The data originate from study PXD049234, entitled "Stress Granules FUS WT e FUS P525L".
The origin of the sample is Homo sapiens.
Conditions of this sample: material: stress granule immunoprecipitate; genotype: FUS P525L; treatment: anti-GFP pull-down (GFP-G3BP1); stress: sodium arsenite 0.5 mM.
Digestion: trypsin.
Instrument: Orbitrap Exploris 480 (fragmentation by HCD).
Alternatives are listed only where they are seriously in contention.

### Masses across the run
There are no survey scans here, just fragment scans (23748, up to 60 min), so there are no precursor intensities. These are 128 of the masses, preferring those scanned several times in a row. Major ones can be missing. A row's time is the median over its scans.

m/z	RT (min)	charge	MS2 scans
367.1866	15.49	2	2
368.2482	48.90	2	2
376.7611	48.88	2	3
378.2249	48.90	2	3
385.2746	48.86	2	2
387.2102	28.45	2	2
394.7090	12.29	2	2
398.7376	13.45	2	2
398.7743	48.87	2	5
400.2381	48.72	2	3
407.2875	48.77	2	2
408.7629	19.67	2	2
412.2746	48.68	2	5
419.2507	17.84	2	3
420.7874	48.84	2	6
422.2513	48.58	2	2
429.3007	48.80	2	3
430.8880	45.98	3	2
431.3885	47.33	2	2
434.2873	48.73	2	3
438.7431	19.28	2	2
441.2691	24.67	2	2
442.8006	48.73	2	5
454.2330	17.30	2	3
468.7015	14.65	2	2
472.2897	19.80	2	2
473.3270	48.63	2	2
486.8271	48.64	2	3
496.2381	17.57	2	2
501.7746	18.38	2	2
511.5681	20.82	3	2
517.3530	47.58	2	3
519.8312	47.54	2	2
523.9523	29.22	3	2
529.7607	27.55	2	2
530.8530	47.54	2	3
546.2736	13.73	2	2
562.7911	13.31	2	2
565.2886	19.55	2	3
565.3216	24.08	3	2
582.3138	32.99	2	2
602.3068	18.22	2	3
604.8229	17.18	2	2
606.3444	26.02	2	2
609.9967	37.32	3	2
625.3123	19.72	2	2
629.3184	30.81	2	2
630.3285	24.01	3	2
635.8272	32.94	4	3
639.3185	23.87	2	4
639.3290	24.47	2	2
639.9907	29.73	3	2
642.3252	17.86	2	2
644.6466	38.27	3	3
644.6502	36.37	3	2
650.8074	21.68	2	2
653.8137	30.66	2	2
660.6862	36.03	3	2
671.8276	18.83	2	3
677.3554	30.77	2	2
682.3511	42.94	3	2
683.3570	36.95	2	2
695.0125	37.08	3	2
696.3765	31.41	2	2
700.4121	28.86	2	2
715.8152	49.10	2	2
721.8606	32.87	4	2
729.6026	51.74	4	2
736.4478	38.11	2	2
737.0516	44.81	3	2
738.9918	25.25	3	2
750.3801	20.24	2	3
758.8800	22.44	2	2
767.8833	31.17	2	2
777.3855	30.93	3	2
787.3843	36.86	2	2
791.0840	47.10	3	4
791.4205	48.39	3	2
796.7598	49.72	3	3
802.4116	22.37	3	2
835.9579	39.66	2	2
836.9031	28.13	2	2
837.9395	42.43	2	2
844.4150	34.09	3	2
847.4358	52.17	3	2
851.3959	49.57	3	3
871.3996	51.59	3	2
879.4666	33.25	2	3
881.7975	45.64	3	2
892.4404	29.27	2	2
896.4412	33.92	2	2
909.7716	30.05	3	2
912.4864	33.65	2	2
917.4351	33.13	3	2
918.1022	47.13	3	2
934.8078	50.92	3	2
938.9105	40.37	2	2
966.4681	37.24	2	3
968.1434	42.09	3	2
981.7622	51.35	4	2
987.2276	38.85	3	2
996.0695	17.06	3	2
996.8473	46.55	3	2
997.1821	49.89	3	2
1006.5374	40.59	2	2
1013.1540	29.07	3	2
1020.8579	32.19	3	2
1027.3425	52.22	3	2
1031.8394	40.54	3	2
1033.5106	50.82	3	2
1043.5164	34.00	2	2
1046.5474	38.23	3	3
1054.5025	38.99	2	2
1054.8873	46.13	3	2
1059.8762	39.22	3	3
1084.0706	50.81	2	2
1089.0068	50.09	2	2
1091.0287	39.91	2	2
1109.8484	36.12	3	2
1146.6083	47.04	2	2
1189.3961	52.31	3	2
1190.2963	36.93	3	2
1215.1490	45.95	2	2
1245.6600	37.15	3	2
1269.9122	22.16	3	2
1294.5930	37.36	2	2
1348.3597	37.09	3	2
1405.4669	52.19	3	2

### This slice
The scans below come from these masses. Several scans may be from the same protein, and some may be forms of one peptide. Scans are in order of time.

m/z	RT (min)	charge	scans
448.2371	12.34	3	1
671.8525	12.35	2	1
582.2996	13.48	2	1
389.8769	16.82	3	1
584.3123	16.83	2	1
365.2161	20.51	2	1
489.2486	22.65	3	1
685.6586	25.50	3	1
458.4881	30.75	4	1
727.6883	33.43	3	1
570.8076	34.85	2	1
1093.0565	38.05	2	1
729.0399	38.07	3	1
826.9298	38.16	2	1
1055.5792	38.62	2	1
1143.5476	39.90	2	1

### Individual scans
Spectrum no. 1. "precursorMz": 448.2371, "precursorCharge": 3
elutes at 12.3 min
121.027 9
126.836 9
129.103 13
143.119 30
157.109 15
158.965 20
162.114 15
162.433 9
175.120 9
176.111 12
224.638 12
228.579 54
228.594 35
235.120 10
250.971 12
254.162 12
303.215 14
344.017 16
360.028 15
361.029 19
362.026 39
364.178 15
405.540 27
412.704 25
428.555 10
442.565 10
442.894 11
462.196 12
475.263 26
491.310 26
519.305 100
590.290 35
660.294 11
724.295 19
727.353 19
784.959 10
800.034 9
Peptide: RPPPAPHDGDRK (confidence 0.99)
From: Protein PRRC2A (PRRC2A, P48634)
Peak identities: 519.305 = b5, 590.290 = y5, 491.310 = a5, 475.263 = y4, 412.704 = y7 2+, 727.353 = y6, 364.178 = y6 2+, 303.215 = y2, 129.103 = y1-H2O, 176.111 = b3 2+, 224.638 = b4 2+, 254.162 = b2, 442.565 = parent-NH3 3+

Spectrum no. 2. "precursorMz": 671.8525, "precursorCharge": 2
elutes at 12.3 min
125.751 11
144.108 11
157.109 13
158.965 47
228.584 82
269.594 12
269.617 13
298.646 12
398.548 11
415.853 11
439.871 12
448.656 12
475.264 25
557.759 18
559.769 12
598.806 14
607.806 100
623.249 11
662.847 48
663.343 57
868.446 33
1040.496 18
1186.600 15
Peptide: RPPPAPHDGDRK (confidence 0.90)
From: Protein PRRC2A (PRRC2A, P48634)
Peak identities: 663.343 = parent-NH3 2+, 662.847 = parent-H2O 2+, 868.446 = b8, 475.264 = y4, 1040.496 = b10, 1186.600 = y11, 598.806 = b11 2+

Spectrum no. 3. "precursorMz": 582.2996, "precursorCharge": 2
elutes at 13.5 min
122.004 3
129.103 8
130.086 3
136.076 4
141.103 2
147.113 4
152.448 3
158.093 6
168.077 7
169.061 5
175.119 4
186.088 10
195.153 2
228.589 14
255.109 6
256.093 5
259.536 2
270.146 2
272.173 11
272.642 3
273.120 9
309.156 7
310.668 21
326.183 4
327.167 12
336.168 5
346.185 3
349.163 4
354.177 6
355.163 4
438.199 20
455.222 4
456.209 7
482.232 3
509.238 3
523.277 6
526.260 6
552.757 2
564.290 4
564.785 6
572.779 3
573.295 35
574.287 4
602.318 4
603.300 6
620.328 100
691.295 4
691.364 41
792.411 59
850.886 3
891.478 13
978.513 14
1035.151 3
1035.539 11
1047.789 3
Peptide: QGSVTAPGGHPR (confidence 0.99)
From: Protein PRRC2A (PRRC2A, P48634)
Peak identities: 620.328 = y6, 792.411 = y8, 691.364 = y7, 573.295 = parent-H2O 2+, 310.668 = y6 2+, 978.513 = y10, 891.478 = y9, 327.167 = internal TAPG, 1035.539 = y11, 272.173 = y2, 186.088 = b2, 273.120 = b3, 168.077 = b2-H2O, 456.209 = b5-NH3, 255.109 = b3-H2O, 526.260 = b6-H2O, 158.093 = a2, 354.177 = b4-H2O, 523.277 = y5, 603.300 = y6-NH3, 169.061 = b2-NH3, 256.093 = b3-NH3, 175.119 = y1, 355.163 = b4-NH3, 349.163 = internal PGGH, 455.222 = b5-H2O, 346.185 = y7 2+, 270.146 = internal TAP

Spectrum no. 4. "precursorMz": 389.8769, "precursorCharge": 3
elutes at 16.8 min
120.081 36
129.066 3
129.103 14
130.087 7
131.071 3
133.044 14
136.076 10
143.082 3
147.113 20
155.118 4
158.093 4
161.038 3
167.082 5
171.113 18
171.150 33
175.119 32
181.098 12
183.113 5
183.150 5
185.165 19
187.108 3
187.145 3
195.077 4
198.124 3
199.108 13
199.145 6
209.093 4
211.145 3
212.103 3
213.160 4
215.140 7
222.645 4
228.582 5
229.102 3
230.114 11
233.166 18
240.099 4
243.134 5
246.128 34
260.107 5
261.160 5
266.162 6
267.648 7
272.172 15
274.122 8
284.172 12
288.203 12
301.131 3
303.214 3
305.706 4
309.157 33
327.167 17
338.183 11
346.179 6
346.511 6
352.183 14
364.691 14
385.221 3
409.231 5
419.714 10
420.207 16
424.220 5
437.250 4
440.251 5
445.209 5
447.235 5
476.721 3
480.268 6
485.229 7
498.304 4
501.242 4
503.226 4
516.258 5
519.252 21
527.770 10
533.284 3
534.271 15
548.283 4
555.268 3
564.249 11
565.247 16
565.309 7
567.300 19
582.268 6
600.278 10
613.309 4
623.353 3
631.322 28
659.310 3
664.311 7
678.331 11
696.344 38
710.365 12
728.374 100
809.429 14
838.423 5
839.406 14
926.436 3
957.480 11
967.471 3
Peptide: IPTQPPSYHK (confidence 0.99)
From: Golgi reassembly-stacking protein 1 (GORASP1, Q9BQQ3)
Peak identities: 728.374 = y6, 309.157 = internal PTQ-H2O, 631.322 = y5, 519.252 = y9-NH3 2+, 147.113 = y1, 327.167 = internal PTQ, 420.207 = y7-NH3 2+, 534.271 = y4, 364.691 = y6 2+, 129.103 = y1-H2O, 352.183 = y9 3+, 839.406 = y7-NH3, 710.365 = y6-H2O, 284.172 = y2, 957.480 = y8, 136.076 = imm(Y), 419.714 = y7-H2O 2+, 527.770 = y9 2+, 130.087 = y1-NH3, 582.268 = internal PPSYH, 266.162 = y2-H2O, 424.220 = internal PTQP, 440.251 = b4, 183.150 = a2, 447.235 = y3, 445.209 = internal PPSY, 516.258 = y4-H2O, 838.423 = y7-H2O, 613.309 = y5-H2O, 211.145 = b2

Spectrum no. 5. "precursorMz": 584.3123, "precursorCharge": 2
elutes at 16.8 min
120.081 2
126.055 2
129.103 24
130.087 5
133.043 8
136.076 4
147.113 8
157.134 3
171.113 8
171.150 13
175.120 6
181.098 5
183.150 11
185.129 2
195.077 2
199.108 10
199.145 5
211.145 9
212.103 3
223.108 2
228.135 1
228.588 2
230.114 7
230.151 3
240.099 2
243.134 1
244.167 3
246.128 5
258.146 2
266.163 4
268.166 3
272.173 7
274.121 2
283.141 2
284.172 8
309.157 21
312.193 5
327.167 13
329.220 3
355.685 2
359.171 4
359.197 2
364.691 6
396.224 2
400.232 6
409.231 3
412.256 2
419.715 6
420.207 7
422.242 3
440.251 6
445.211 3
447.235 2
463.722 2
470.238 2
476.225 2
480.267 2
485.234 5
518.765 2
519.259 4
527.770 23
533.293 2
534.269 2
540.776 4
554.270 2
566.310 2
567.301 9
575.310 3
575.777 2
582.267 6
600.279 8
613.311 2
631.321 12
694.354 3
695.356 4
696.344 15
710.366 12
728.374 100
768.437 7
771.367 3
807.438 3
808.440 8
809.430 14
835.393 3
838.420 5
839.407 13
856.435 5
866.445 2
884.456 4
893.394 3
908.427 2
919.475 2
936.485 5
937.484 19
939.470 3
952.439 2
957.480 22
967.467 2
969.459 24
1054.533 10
Same neutral mass as scan 4, in a different charge state and at about the same time. Recurring here: scan 4's y2, y3, y4, y5, y6, y6 2+, y8 and y9 2+.
Peptide: IPTQPPSYHK (confidence 0.99)
From: Golgi reassembly-stacking protein 1 (GORASP1, Q9BQQ3)
Peak identities: 728.374 = y6, 129.103 = y1-H2O, 527.770 = y9 2+, 957.480 = y8, 309.157 = internal PTQ-H2O, 327.167 = internal PTQ, 839.407 = y7-NH3, 631.321 = y5, 710.366 = y6-H2O, 183.150 = a2, 199.108 = internal PT, 1054.533 = y9, 211.145 = b2, 147.113 = y1, 284.172 = y2, 171.113 = internal PT-CO, 420.207 = y7-NH3 2+, 230.114 = internal TQ, 419.715 = y7-H2O 2+, 364.691 = y6 2+, 440.251 = b4, 582.267 = internal PPSYH, 181.098 = internal PT-H2O, 312.193 = b3, 838.420 = y7-H2O, 130.087 = y1-NH3, 856.435 = y7, 884.456 = b8, 136.076 = imm(Y), 266.163 = y2-H2O, 519.259 = y9-NH3 2+, 939.470 = y8-H2O, 422.242 = b4-H2O, 445.211 = internal PPSY, 212.103 = internal TQ-H2O, 575.310 = parent-H2O 2+, 866.445 = b8-H2O, 534.269 = y4, 518.765 = y9-H2O 2+, 412.256 = a4, 355.685 = y6-H2O 2+, 613.311 = y5-H2O, 447.235 = y3, 470.238 = y8-H2O 2+

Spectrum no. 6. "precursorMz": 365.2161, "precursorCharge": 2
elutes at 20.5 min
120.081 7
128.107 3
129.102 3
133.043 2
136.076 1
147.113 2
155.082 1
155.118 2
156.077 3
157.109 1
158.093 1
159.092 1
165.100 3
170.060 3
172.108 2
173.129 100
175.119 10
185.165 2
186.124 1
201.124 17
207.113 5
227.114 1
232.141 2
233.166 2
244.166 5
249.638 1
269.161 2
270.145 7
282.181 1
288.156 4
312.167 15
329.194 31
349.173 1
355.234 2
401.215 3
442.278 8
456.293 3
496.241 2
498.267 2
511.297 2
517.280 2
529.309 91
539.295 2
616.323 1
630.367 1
Peptide: SLSLPGR (confidence 0.99)
From: Isoform 2 of Synaptopodin-2 (SYNPO2, Q9UMS6-2)
Peak identities: 173.129 = a2, 529.309 = y5, 329.194 = y3, 201.124 = b2, 312.167 = y3-NH3, 175.119 = y1, 442.278 = y4, 270.145 = b3-H2O, 288.156 = b3, 511.297 = y5-H2O, 232.141 = y2, 158.093 = y1-NH3, 155.082 = internal PG, 157.109 = y1-H2O

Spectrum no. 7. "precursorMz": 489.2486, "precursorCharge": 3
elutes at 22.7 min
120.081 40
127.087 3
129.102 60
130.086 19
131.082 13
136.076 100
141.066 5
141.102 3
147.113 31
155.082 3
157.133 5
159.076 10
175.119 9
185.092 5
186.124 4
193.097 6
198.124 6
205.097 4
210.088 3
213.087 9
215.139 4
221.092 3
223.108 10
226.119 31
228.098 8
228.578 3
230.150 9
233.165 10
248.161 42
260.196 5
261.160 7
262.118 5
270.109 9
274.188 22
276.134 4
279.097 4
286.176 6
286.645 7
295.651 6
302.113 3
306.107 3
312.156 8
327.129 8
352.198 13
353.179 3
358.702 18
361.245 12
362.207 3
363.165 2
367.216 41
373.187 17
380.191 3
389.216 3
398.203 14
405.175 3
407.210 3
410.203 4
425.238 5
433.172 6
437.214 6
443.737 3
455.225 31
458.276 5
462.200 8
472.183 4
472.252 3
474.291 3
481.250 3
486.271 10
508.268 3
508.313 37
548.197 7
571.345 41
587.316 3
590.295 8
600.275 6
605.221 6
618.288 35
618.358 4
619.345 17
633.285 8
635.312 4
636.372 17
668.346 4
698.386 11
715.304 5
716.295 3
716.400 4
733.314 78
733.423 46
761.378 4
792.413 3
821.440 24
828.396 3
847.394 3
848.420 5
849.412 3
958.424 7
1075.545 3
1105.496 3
Peptide: KGPDGYDPQFITK (confidence 0.99)
From: Helicase MOV-10 (MOV10, Q9HCE1)
Peak identities: 136.076 = imm(Y), 733.314 = b7, 129.102 = y1-H2O, 733.423 = y6, 248.161 = y2, 367.216 = y6 2+, 120.081 = imm(F), 508.313 = y4, 618.288 = b6, 226.119 = internal PQ, 147.113 = y1, 455.225 = b5, 130.086 = y1-NH3, 358.702 = y6-NH3 2+, 619.345 = y5-NH3, 373.187 = internal PQF, 636.372 = y5, 398.203 = b4, 361.245 = y3, 233.165 = internal FI-CO, 486.271 = internal PQFI, 270.109 = internal GPD, 230.150 = y2-H2O, 213.087 = internal PD, 327.129 = internal GPDG, 590.295 = a6, 548.197 = internal PDGYD, 958.424 = b9, 261.160 = internal FI, 198.124 = internal PQ-CO, 600.275 = b6-H2O, 193.097 = internal GY-CO, 437.214 = b5-H2O, 433.172 = internal PDGY, 715.304 = b7-H2O, 185.092 = internal PD-CO, 618.358 = y5-H2O, 279.097 = internal YD, 276.134 = internal QF, 186.124 = b2, 215.139 = internal IT, 716.400 = y6-NH3, 362.207 = internal FIT, 380.191 = b4-H2O, 587.316 = internal PQFIT, 127.087 = internal GP-CO, 716.295 = b7-NH3, 221.092 = internal GY, 1105.496 = b10, 155.082 = internal GP
Probably mixed in: KLFNLSKEDDVR, 3+, precursor 488.60. Ions: 175.119 = y1, 274.188 = y2, 389.216 = y3, 633.285 = y5, 761.378 = y6, 1075.545 = y9

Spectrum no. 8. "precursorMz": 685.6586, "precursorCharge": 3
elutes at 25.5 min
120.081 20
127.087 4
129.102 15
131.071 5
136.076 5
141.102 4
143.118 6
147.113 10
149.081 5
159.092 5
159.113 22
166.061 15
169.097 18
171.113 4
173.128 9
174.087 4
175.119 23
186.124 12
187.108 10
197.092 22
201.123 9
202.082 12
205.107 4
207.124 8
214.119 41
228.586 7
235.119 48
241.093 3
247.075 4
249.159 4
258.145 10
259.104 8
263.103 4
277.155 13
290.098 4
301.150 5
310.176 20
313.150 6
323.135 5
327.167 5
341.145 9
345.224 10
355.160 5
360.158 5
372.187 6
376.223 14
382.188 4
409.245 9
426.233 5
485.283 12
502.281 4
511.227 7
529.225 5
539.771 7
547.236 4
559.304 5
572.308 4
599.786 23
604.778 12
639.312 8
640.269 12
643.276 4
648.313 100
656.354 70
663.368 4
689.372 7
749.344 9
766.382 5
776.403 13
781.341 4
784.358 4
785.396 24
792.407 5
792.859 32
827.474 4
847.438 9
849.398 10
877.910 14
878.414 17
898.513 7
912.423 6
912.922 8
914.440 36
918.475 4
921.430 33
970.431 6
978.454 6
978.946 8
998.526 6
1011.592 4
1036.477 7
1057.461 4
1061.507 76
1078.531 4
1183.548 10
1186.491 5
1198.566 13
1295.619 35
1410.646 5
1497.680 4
Peptide: VNSGLSSDPHFEEPGPMVR (confidence 0.99)
From: Protein PRRC2A (PRRC2A, P48634)
Peak identities: 648.313 = y11 2+, 1061.507 = y9, 656.354 = y6, 235.119 = internal PH, 214.119 = b2, 914.440 = y8, 1295.619 = y11, 921.430 = y17 2+, 792.859 = y14 2+, 785.396 = y7, 599.786 = y10 2+, 175.119 = y1, 197.092 = b2-NH3, 120.081 = imm(F), 878.414 = y16 2+ M+1, 877.910 = y16 2+, 1198.566 = y10, 202.082 = internal NS, 640.269 = internal PHFEE, 186.124 = a2, 258.145 = internal SGL, 849.398 = y15 2+, 341.145 = b4-NH3, 749.344 = y13 2+, 173.128 = internal LS-CO, 201.123 = internal LS, 259.104 = internal NSG, 207.124 = internal PH-CO, 912.922 = y17-NH3 2+, 639.312 = y11-H2O 2+, 511.227 = internal PHFE, 912.423 = y17-H2O 2+, 143.118 = internal GL-CO, 978.454 = y18 2+, 372.187 = internal NSGL, 301.150 = b3, 559.304 = y5, 1410.646 = y12, 174.087 = internal NS-CO, 382.188 = internal PHF, 1497.680 = y13, 290.098 = internal SSD, 502.281 = y4, 171.113 = internal GL, 241.093 = internal NSG-H2O

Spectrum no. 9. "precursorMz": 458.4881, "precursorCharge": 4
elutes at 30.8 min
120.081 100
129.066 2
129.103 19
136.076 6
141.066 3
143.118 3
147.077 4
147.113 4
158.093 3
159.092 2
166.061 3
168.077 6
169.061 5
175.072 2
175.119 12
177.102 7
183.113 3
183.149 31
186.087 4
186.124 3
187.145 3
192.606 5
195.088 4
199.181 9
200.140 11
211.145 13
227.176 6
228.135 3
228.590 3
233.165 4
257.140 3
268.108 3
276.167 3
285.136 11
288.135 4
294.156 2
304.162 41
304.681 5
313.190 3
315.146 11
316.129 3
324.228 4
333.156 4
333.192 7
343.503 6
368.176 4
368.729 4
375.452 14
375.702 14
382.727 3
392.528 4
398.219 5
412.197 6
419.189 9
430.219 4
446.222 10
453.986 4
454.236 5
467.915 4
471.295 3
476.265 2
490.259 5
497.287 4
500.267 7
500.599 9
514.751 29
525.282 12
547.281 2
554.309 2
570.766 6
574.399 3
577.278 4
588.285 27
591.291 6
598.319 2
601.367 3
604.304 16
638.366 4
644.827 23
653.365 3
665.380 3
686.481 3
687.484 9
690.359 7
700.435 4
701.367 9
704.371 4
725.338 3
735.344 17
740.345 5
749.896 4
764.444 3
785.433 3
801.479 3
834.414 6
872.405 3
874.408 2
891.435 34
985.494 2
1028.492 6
Peptide: QGFPIIFHGVMGKDER (confidence 0.99)
From: Helicase MOV-10 (MOV10, Q9HCE1)
Peak identities: 120.081 = imm(F), 304.162 = y2, 891.435 = y8, 183.149 = internal PI-CO, 514.751 = y9 2+, 588.285 = y10 2+, 644.827 = y11 2+, 735.344 = y6, 604.304 = y5, 375.452 = y13 4+, 375.702 = y13 4+ M+1, 211.145 = internal PI, 525.282 = b5-H2O, 175.119 = y1, 285.136 = internal FH, 315.146 = b3-H2O, 446.222 = y8 2+, 199.181 = internal II-CO, 500.599 = y13 3+ M+1, 419.189 = y3, 701.367 = y12 2+, 500.267 = y13 3+, 227.176 = internal II, 343.503 = y9 3+, 412.197 = b4-H2O, 834.414 = y7, 168.077 = b2-H2O, 1028.492 = y9, 169.061 = b2-NH3, 490.259 = b9-H2O 2+, 454.236 = parent-NH3 4+, 398.219 = internal IFH, 186.087 = b2, 195.088 = internal HG, 430.219 = y11 3+, 638.366 = b6-H2O, 749.896 = y13 2+, 368.176 = y6 2+, 392.528 = y10 3+, 333.156 = b3, 324.228 = internal PII, 453.986 = parent-H2O 4+, 467.915 = y12 3+, 316.129 = b3-NH3, 257.140 = internal FH-CO, 158.093 = a2, 665.380 = internal PIIFHG, 186.124 = internal GK, 471.295 = internal FPII, 785.433 = b7-H2O, 294.156 = internal HGV, 874.408 = y8-NH3, 547.281 = y4

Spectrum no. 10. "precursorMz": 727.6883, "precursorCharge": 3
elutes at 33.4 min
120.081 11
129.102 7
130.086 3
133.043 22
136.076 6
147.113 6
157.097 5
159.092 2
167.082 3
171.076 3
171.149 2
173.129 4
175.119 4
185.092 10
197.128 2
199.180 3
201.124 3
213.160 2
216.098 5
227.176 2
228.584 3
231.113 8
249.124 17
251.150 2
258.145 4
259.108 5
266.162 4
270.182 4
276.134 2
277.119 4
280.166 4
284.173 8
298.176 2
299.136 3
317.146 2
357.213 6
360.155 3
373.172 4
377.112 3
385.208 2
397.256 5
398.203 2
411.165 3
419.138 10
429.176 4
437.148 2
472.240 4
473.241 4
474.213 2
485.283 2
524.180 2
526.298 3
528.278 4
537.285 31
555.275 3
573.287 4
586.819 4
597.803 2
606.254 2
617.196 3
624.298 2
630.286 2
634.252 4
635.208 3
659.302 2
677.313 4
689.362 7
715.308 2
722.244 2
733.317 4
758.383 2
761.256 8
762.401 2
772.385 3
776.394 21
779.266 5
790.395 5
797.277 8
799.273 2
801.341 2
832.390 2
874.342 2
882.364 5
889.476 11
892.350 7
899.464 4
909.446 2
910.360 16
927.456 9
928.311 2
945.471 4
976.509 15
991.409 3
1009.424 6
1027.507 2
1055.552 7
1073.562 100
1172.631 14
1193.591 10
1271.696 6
Peptide: EFC[+57.0215]TDSGLVVPSISYELHK (confidence 0.99)
From: Enhancer of mRNA-decapping protein 3 (EDC3, Q96F86)
Peak identities: 1073.562 = y9, 537.285 = y9 2+, 133.043 = imm(C(cam)), 776.394 = y6, 249.124 = a2, 910.360 = b8, 976.509 = y8, 1172.631 = y10, 120.081 = imm(F), 889.476 = y7, 419.138 = b3-H2O, 185.092 = internal PS, 797.277 = b7, 284.173 = y2, 1055.552 = y9-H2O, 129.102 = y1-H2O, 892.350 = b8-H2O, 689.362 = y5, 136.076 = imm(Y), 147.113 = y1, 1009.424 = b9, 1271.696 = y11, 357.213 = internal SGLV, 397.256 = y3, 779.266 = b7-H2O, 157.097 = internal PS-CO, 259.108 = b2-H2O, 882.364 = a8, 677.313 = internal PSISYE, 258.145 = internal SGL, 277.119 = b2, 270.182 = internal GLV, 528.278 = y9-H2O 2+, 586.819 = y10 2+, 280.166 = internal PSI-H2O, 373.172 = internal DSGL, 266.162 = y2-H2O, 173.129 = internal SI-CO, 377.112 = internal C[+57.0215]TD, 167.082 = internal PS-H2O, 526.298 = y4, 635.208 = b5-H2O, 201.124 = internal SI, 991.409 = b9-H2O, 130.086 = y1-NH3, 758.383 = y6-H2O, 722.244 = b6-H2O, 524.180 = internal FC[+57.0215]TD, 251.150 = internal LH, 197.128 = internal VP, 437.148 = b3, 213.160 = internal LV, 385.208 = internal PSIS, 298.176 = internal PSI

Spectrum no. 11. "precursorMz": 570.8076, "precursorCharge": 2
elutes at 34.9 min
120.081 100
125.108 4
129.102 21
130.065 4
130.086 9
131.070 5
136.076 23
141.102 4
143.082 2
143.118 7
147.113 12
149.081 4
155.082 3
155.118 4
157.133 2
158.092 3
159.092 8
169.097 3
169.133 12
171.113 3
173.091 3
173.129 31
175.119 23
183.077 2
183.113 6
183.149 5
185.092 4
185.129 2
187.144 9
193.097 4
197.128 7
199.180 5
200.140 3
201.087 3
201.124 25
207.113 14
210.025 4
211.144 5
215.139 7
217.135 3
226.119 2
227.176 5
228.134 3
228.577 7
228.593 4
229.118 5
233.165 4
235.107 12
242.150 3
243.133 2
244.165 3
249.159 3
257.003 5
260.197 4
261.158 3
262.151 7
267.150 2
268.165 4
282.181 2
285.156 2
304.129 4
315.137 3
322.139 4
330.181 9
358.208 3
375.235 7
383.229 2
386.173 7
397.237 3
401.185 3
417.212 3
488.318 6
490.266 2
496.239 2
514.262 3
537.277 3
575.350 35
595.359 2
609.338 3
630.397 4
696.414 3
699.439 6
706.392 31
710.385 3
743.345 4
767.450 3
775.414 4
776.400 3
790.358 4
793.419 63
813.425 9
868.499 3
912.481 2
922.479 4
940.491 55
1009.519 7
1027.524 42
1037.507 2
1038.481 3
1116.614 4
Peptide: LSFSMSLLSR (confidence 0.99)
From: Helicase MOV-10 (MOV10, Q9HCE1)
Peak identities: 120.081 = imm(F), 793.419 = y7, 940.491 = y8, 1027.524 = y9, 575.350 = y5, 706.392 = y6, 173.129 = a2, 201.124 = b2, 175.119 = y1, 207.113 = internal SF-CO, 235.107 = internal SF, 330.181 = b3-H2O, 262.151 = y2, 1009.519 = y9-H2O, 375.235 = y3, 488.318 = y4, 183.113 = b2-H2O, 227.176 = internal LL, 199.180 = internal LL-CO, 322.139 = internal SFS, 775.414 = y7-H2O, 304.129 = internal SFS-H2O, 922.479 = y8-H2O, 514.262 = y9 2+, 358.208 = y3-NH3, 417.212 = b4-H2O, 158.092 = y1-NH3, 776.400 = y7-NH3

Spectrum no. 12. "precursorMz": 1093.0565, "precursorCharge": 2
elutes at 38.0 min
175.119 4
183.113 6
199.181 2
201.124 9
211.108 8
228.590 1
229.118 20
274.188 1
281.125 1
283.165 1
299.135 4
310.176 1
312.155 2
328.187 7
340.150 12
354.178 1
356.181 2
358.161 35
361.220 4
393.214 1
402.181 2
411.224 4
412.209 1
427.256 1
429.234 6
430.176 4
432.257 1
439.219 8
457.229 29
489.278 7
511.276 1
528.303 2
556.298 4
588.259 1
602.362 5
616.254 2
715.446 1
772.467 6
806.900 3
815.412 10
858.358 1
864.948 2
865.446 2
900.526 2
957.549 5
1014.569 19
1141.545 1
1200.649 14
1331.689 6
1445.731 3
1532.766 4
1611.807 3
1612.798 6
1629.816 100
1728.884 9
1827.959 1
Peptide: EVEVVPSNMWGGQGLLGASVR (confidence 0.99)
From: Golgi reassembly-stacking protein 1 (GORASP1, Q9BQQ3)
Peak identities: 1629.816 = y16, 358.161 = b3, 457.229 = b4, 229.118 = b2, 1014.569 = y11, 1200.649 = y12, 340.150 = b3-H2O, 815.412 = y16 2+, 1728.884 = y17, 201.124 = a2, 439.219 = b4-H2O, 211.108 = b2-H2O, 328.187 = internal VEV, 489.278 = y5, 1612.798 = y16-NH3, 1331.689 = y13, 429.234 = a4, 772.467 = y8, 957.549 = y10, 602.362 = y6, 1532.766 = y15, 299.135 = internal PSN, 556.298 = b5, 430.176 = internal PSNM, 175.119 = y1, 361.220 = y3, 806.900 = y16-NH3 2+, 1445.731 = y14, 1611.807 = y16-H2O, 528.303 = a5, 865.446 = y17 2+ M+1, 616.254 = internal PSNMW, 900.526 = y9, 864.948 = y17 2+, 427.256 = internal VEVV, 310.176 = internal VEV-H2O, 715.446 = y7, 1827.959 = y18, 281.125 = internal PSN-H2O, 274.188 = y2, 432.257 = y4

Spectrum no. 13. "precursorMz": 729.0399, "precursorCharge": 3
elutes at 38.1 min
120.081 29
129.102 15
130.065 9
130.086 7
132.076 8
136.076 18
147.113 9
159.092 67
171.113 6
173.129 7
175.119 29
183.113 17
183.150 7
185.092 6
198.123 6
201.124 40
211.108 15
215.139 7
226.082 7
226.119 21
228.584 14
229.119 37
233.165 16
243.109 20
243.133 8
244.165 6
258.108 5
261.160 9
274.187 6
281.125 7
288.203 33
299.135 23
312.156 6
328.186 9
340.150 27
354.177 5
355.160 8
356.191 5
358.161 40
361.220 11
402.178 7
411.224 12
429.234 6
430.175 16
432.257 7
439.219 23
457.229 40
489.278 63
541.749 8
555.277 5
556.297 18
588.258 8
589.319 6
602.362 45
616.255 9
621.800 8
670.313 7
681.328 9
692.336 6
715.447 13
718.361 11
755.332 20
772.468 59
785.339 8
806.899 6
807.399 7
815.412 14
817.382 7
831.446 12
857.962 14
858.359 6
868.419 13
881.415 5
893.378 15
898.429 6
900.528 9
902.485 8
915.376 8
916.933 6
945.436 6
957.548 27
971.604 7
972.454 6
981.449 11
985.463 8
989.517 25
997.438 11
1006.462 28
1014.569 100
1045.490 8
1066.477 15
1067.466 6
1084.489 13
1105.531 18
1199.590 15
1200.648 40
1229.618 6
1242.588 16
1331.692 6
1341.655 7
The same neutral mass as scan 12, at another charge and at about the same time. Recurring here: scan 12's y7, y8, y9, y10, y11, y12, y13 and y16 2+.
Peptide: EVEVVPSNMWGGQGLLGASVR (confidence 0.99)
From: Golgi reassembly-stacking protein 1 (GORASP1, Q9BQQ3)
Peak identities: 1014.569 = y11, 159.092 = imm(W), 489.278 = y5, 772.468 = y8, 602.362 = y6, 201.124 = a2, 457.229 = b4, 358.161 = b3, 1200.648 = y12, 229.119 = b2, 175.119 = y1, 340.150 = b3-H2O, 957.548 = y10, 299.135 = internal PSN, 439.219 = b4-H2O, 243.109 = internal GGQ, 556.297 = b5, 430.175 = internal PSNM, 211.108 = b2-H2O, 815.412 = y16 2+, 715.447 = y7, 361.220 = y3, 900.528 = y9, 616.255 = internal PSNMW, 328.186 = internal VEV, 985.463 = b9, 432.257 = y4, 281.125 = internal PSN-H2O, 807.399 = y16-NH3 2+ M+1, 806.899 = y16-NH3 2+, 171.113 = internal GL, 1331.692 = y13, 429.234 = a4, 185.092 = internal PS, 274.187 = y2, 356.191 = internal GQGL

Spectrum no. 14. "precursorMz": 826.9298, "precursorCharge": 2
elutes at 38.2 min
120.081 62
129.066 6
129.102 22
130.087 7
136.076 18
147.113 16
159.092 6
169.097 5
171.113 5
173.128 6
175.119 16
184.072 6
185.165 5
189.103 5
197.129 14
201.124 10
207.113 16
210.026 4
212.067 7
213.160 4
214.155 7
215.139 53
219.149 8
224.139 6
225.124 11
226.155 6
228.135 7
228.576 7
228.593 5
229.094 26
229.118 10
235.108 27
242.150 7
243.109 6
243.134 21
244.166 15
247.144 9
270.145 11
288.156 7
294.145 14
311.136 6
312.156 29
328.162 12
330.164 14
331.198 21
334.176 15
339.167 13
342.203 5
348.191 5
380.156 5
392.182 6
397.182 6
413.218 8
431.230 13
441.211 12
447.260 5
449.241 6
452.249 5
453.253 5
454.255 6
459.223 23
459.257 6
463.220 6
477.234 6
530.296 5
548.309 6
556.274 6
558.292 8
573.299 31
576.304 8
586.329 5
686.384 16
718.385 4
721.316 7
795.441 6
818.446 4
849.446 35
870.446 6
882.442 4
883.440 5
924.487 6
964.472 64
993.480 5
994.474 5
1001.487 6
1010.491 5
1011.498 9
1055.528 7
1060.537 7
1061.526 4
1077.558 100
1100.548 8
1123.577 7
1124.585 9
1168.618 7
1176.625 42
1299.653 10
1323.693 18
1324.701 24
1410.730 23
Peptide: ELSFVLDYINQSPK (confidence 0.99)
From: WD repeat-containing protein 75 (WDR75, Q8IWA0)
Peak identities: 1077.558 = y9, 964.472 = y8, 120.081 = imm(F), 215.139 = a2, 1176.625 = y10, 849.446 = y7, 573.299 = y5, 312.156 = b3-H2O, 235.108 = internal SF, 1324.701 = y11 M+1, 459.223 = b4-H2O, 1410.730 = y12, 129.102 = y1-H2O, 243.134 = b2, 331.198 = y3, 136.076 = imm(Y), 1323.693 = y11, 207.113 = internal SF-CO, 686.384 = y6, 147.113 = y1, 334.176 = internal SFV, 244.166 = y2, 330.164 = b3, 225.124 = b2-H2O, 229.118 = internal LD, 201.124 = internal LS, 247.144 = internal FV, 576.304 = b5, 558.292 = b5-H2O, 219.149 = internal FV-CO, 1060.537 = y9-NH3, 228.135 = internal IN, 130.087 = y1-NH3, 243.109 = internal NQ, 392.182 = internal LDY, 449.241 = a4, 226.155 = y2-H2O, 459.257 = y4, 173.128 = internal LS-CO, 548.309 = a5, 556.274 = y5-NH3, 477.234 = b4, 185.165 = internal VL-CO, 447.260 = internal LSFV, 348.191 = internal LSF, 213.160 = internal VL

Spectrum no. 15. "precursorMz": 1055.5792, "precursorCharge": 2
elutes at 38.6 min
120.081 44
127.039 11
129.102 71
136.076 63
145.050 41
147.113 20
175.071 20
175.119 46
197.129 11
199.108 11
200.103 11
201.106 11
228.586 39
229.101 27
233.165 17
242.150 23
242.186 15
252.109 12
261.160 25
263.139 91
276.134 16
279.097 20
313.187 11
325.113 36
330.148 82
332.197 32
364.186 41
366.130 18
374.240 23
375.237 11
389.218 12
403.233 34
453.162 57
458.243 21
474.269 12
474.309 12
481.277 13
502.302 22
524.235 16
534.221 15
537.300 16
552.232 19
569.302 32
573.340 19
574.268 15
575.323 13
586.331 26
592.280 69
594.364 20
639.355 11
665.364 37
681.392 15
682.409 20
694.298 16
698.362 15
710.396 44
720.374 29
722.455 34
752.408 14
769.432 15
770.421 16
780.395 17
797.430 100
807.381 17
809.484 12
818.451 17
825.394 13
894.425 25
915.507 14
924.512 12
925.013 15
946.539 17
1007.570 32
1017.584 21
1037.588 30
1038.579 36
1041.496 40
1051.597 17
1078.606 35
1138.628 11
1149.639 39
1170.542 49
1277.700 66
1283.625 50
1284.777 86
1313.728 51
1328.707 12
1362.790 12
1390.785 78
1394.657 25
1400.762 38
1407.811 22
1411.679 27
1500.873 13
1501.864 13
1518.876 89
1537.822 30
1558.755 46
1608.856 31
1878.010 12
Peptide: FLAAVAHSPLAAQLKPMTPF (confidence 0.99)
From: Helicase MOV-10 (MOV10, Q9HCE1)
Peak identities: 797.430 = b8, 263.139 = y2, 1518.876 = b15, 330.148 = internal PMT, 1390.785 = b14, 592.280 = y5, 1277.700 = b13, 1313.728 = y12, 120.081 = imm(F), 710.396 = b7, 364.186 = y3, 1149.639 = b12, 1400.762 = y13, 1078.606 = b11, 403.233 = b4, 1007.570 = b10, 332.197 = b3, 1608.856 = y15, 1537.822 = y14, 720.374 = y6, 261.160 = b2, 242.150 = internal AAV, 502.302 = b5, 458.243 = internal KPMT, 594.364 = internal PLAAQL, 573.340 = b6, 233.165 = a2, 574.268 = y5-H2O, 769.432 = a8, 925.013 = b18 2+ M+1, 915.507 = b18-H2O 2+, 1501.864 = b15-NH3, 481.277 = internal PLAAQ, 575.323 = b12 2+, 1500.873 = b15-H2O, 1362.790 = a14, 924.512 = b18 2+, 474.309 = a5, 639.355 = b13 2+, 313.187 = internal AQL, 375.237 = a4

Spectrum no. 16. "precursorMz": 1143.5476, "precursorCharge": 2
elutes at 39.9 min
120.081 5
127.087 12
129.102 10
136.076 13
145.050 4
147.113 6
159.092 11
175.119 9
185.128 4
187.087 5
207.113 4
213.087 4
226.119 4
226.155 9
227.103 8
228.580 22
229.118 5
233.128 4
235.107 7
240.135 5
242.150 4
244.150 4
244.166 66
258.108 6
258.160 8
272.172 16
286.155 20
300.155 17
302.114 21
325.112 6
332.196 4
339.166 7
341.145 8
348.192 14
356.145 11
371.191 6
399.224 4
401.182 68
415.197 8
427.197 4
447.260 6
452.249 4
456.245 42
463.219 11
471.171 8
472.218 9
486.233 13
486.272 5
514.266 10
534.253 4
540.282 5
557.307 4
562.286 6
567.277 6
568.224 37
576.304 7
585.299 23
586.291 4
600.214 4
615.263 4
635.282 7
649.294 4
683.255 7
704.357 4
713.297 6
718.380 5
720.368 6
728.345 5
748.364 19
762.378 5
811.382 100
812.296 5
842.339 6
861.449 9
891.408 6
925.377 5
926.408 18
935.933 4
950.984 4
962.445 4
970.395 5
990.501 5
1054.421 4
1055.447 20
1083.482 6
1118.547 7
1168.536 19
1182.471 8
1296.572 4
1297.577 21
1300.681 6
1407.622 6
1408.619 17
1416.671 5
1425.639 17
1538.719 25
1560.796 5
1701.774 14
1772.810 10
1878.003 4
Peptide: VWDIAYLQEIEDPEEPDPK (confidence 0.99)
From: WD repeat-containing protein 3 (WDR3, Q9UNX4)
Peak identities: 811.382 = y7, 401.182 = b3, 244.166 = y2, 456.245 = y4, 568.224 = internal PEEPD, 1538.719 = y13, 585.299 = b5, 1297.577 = y11, 302.114 = internal WD, 286.155 = b2, 1055.447 = y9, 748.364 = b6, 1168.536 = y10, 926.408 = y8, 300.155 = internal DIA, 1425.639 = y12, 1408.619 = y12-NH3, 348.192 = internal IAY, 136.076 = imm(Y), 486.233 = internal WDIA, 356.145 = internal PEE, 463.219 = internal DIAY, 159.092 = imm(W), 1772.810 = y15, 129.102 = y1-H2O, 514.266 = b4, 861.449 = b7, 226.155 = y2-H2O, 258.160 = a2, 415.197 = internal WDI, 227.103 = internal PE, 471.171 = internal EDPE, 235.107 = internal AY, 1118.547 = b9, 147.113 = y1, 371.191 = internal LQE, 1407.622 = y12-H2O, 720.368 = a6, 258.108 = internal QE, 567.277 = y5-H2O, 486.272 = a4, 229.118 = internal DI, 534.253 = internal YLQE, 557.307 = a5, 213.087 = internal DP, 242.150 = internal LQ, 649.294 = y11 2+, 207.113 = internal AY-CO, 185.128 = internal IA

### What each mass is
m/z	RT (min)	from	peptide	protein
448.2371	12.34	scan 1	RPPPAPHDGDRK	PRRC2A
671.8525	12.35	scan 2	RPPPAPHDGDRK	PRRC2A
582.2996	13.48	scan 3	QGSVTAPGGHPR	PRRC2A
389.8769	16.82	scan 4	IPTQPPSYHK	GORASP1
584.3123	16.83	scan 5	IPTQPPSYHK	GORASP1
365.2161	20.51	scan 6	SLSLPGR	SYNPO2
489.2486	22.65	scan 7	KGPDGYDPQFITK	MOV10
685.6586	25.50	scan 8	VNSGLSSDPHFEEPGPMVR	PRRC2A
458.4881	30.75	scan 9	QGFPIIFHGVMGKDER	MOV10
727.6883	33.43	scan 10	EFC[+57.0215]TDSGLVVPSISYELHK	EDC3
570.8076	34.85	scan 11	LSFSMSLLSR	MOV10
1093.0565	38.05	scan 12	EVEVVPSNMWGGQGLLGASVR	GORASP1
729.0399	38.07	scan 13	EVEVVPSNMWGGQGLLGASVR	GORASP1
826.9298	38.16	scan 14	ELSFVLDYINQSPK	WDR75
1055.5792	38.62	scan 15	FLAAVAHSPLAAQLKPMTPF	MOV10
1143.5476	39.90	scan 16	VWDIAYLQEIEDPEEPDPK	WDR3

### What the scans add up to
- Scans 1, 2, 3 and 8: 3 peptides of Protein PRRC2A (PRRC2A, P48634). These scans cover residues 1487-1498, 1523-1541 and 1709-1720 of its 2157 residues.
- Scans 4, 5, 12 and 13: 2 peptides of Golgi reassembly-stacking protein 1 (GORASP1, Q9BQQ3). These scans cover residues 81-101 and 202-211 of its 440 residues.
- Scans 7, 9, 11 and 15: 4 peptides of Helicase MOV-10 (MOV10, Q9HCE1). These scans cover residues 237-256, 427-436, 715-727 and 772-787 of its 1003 residues.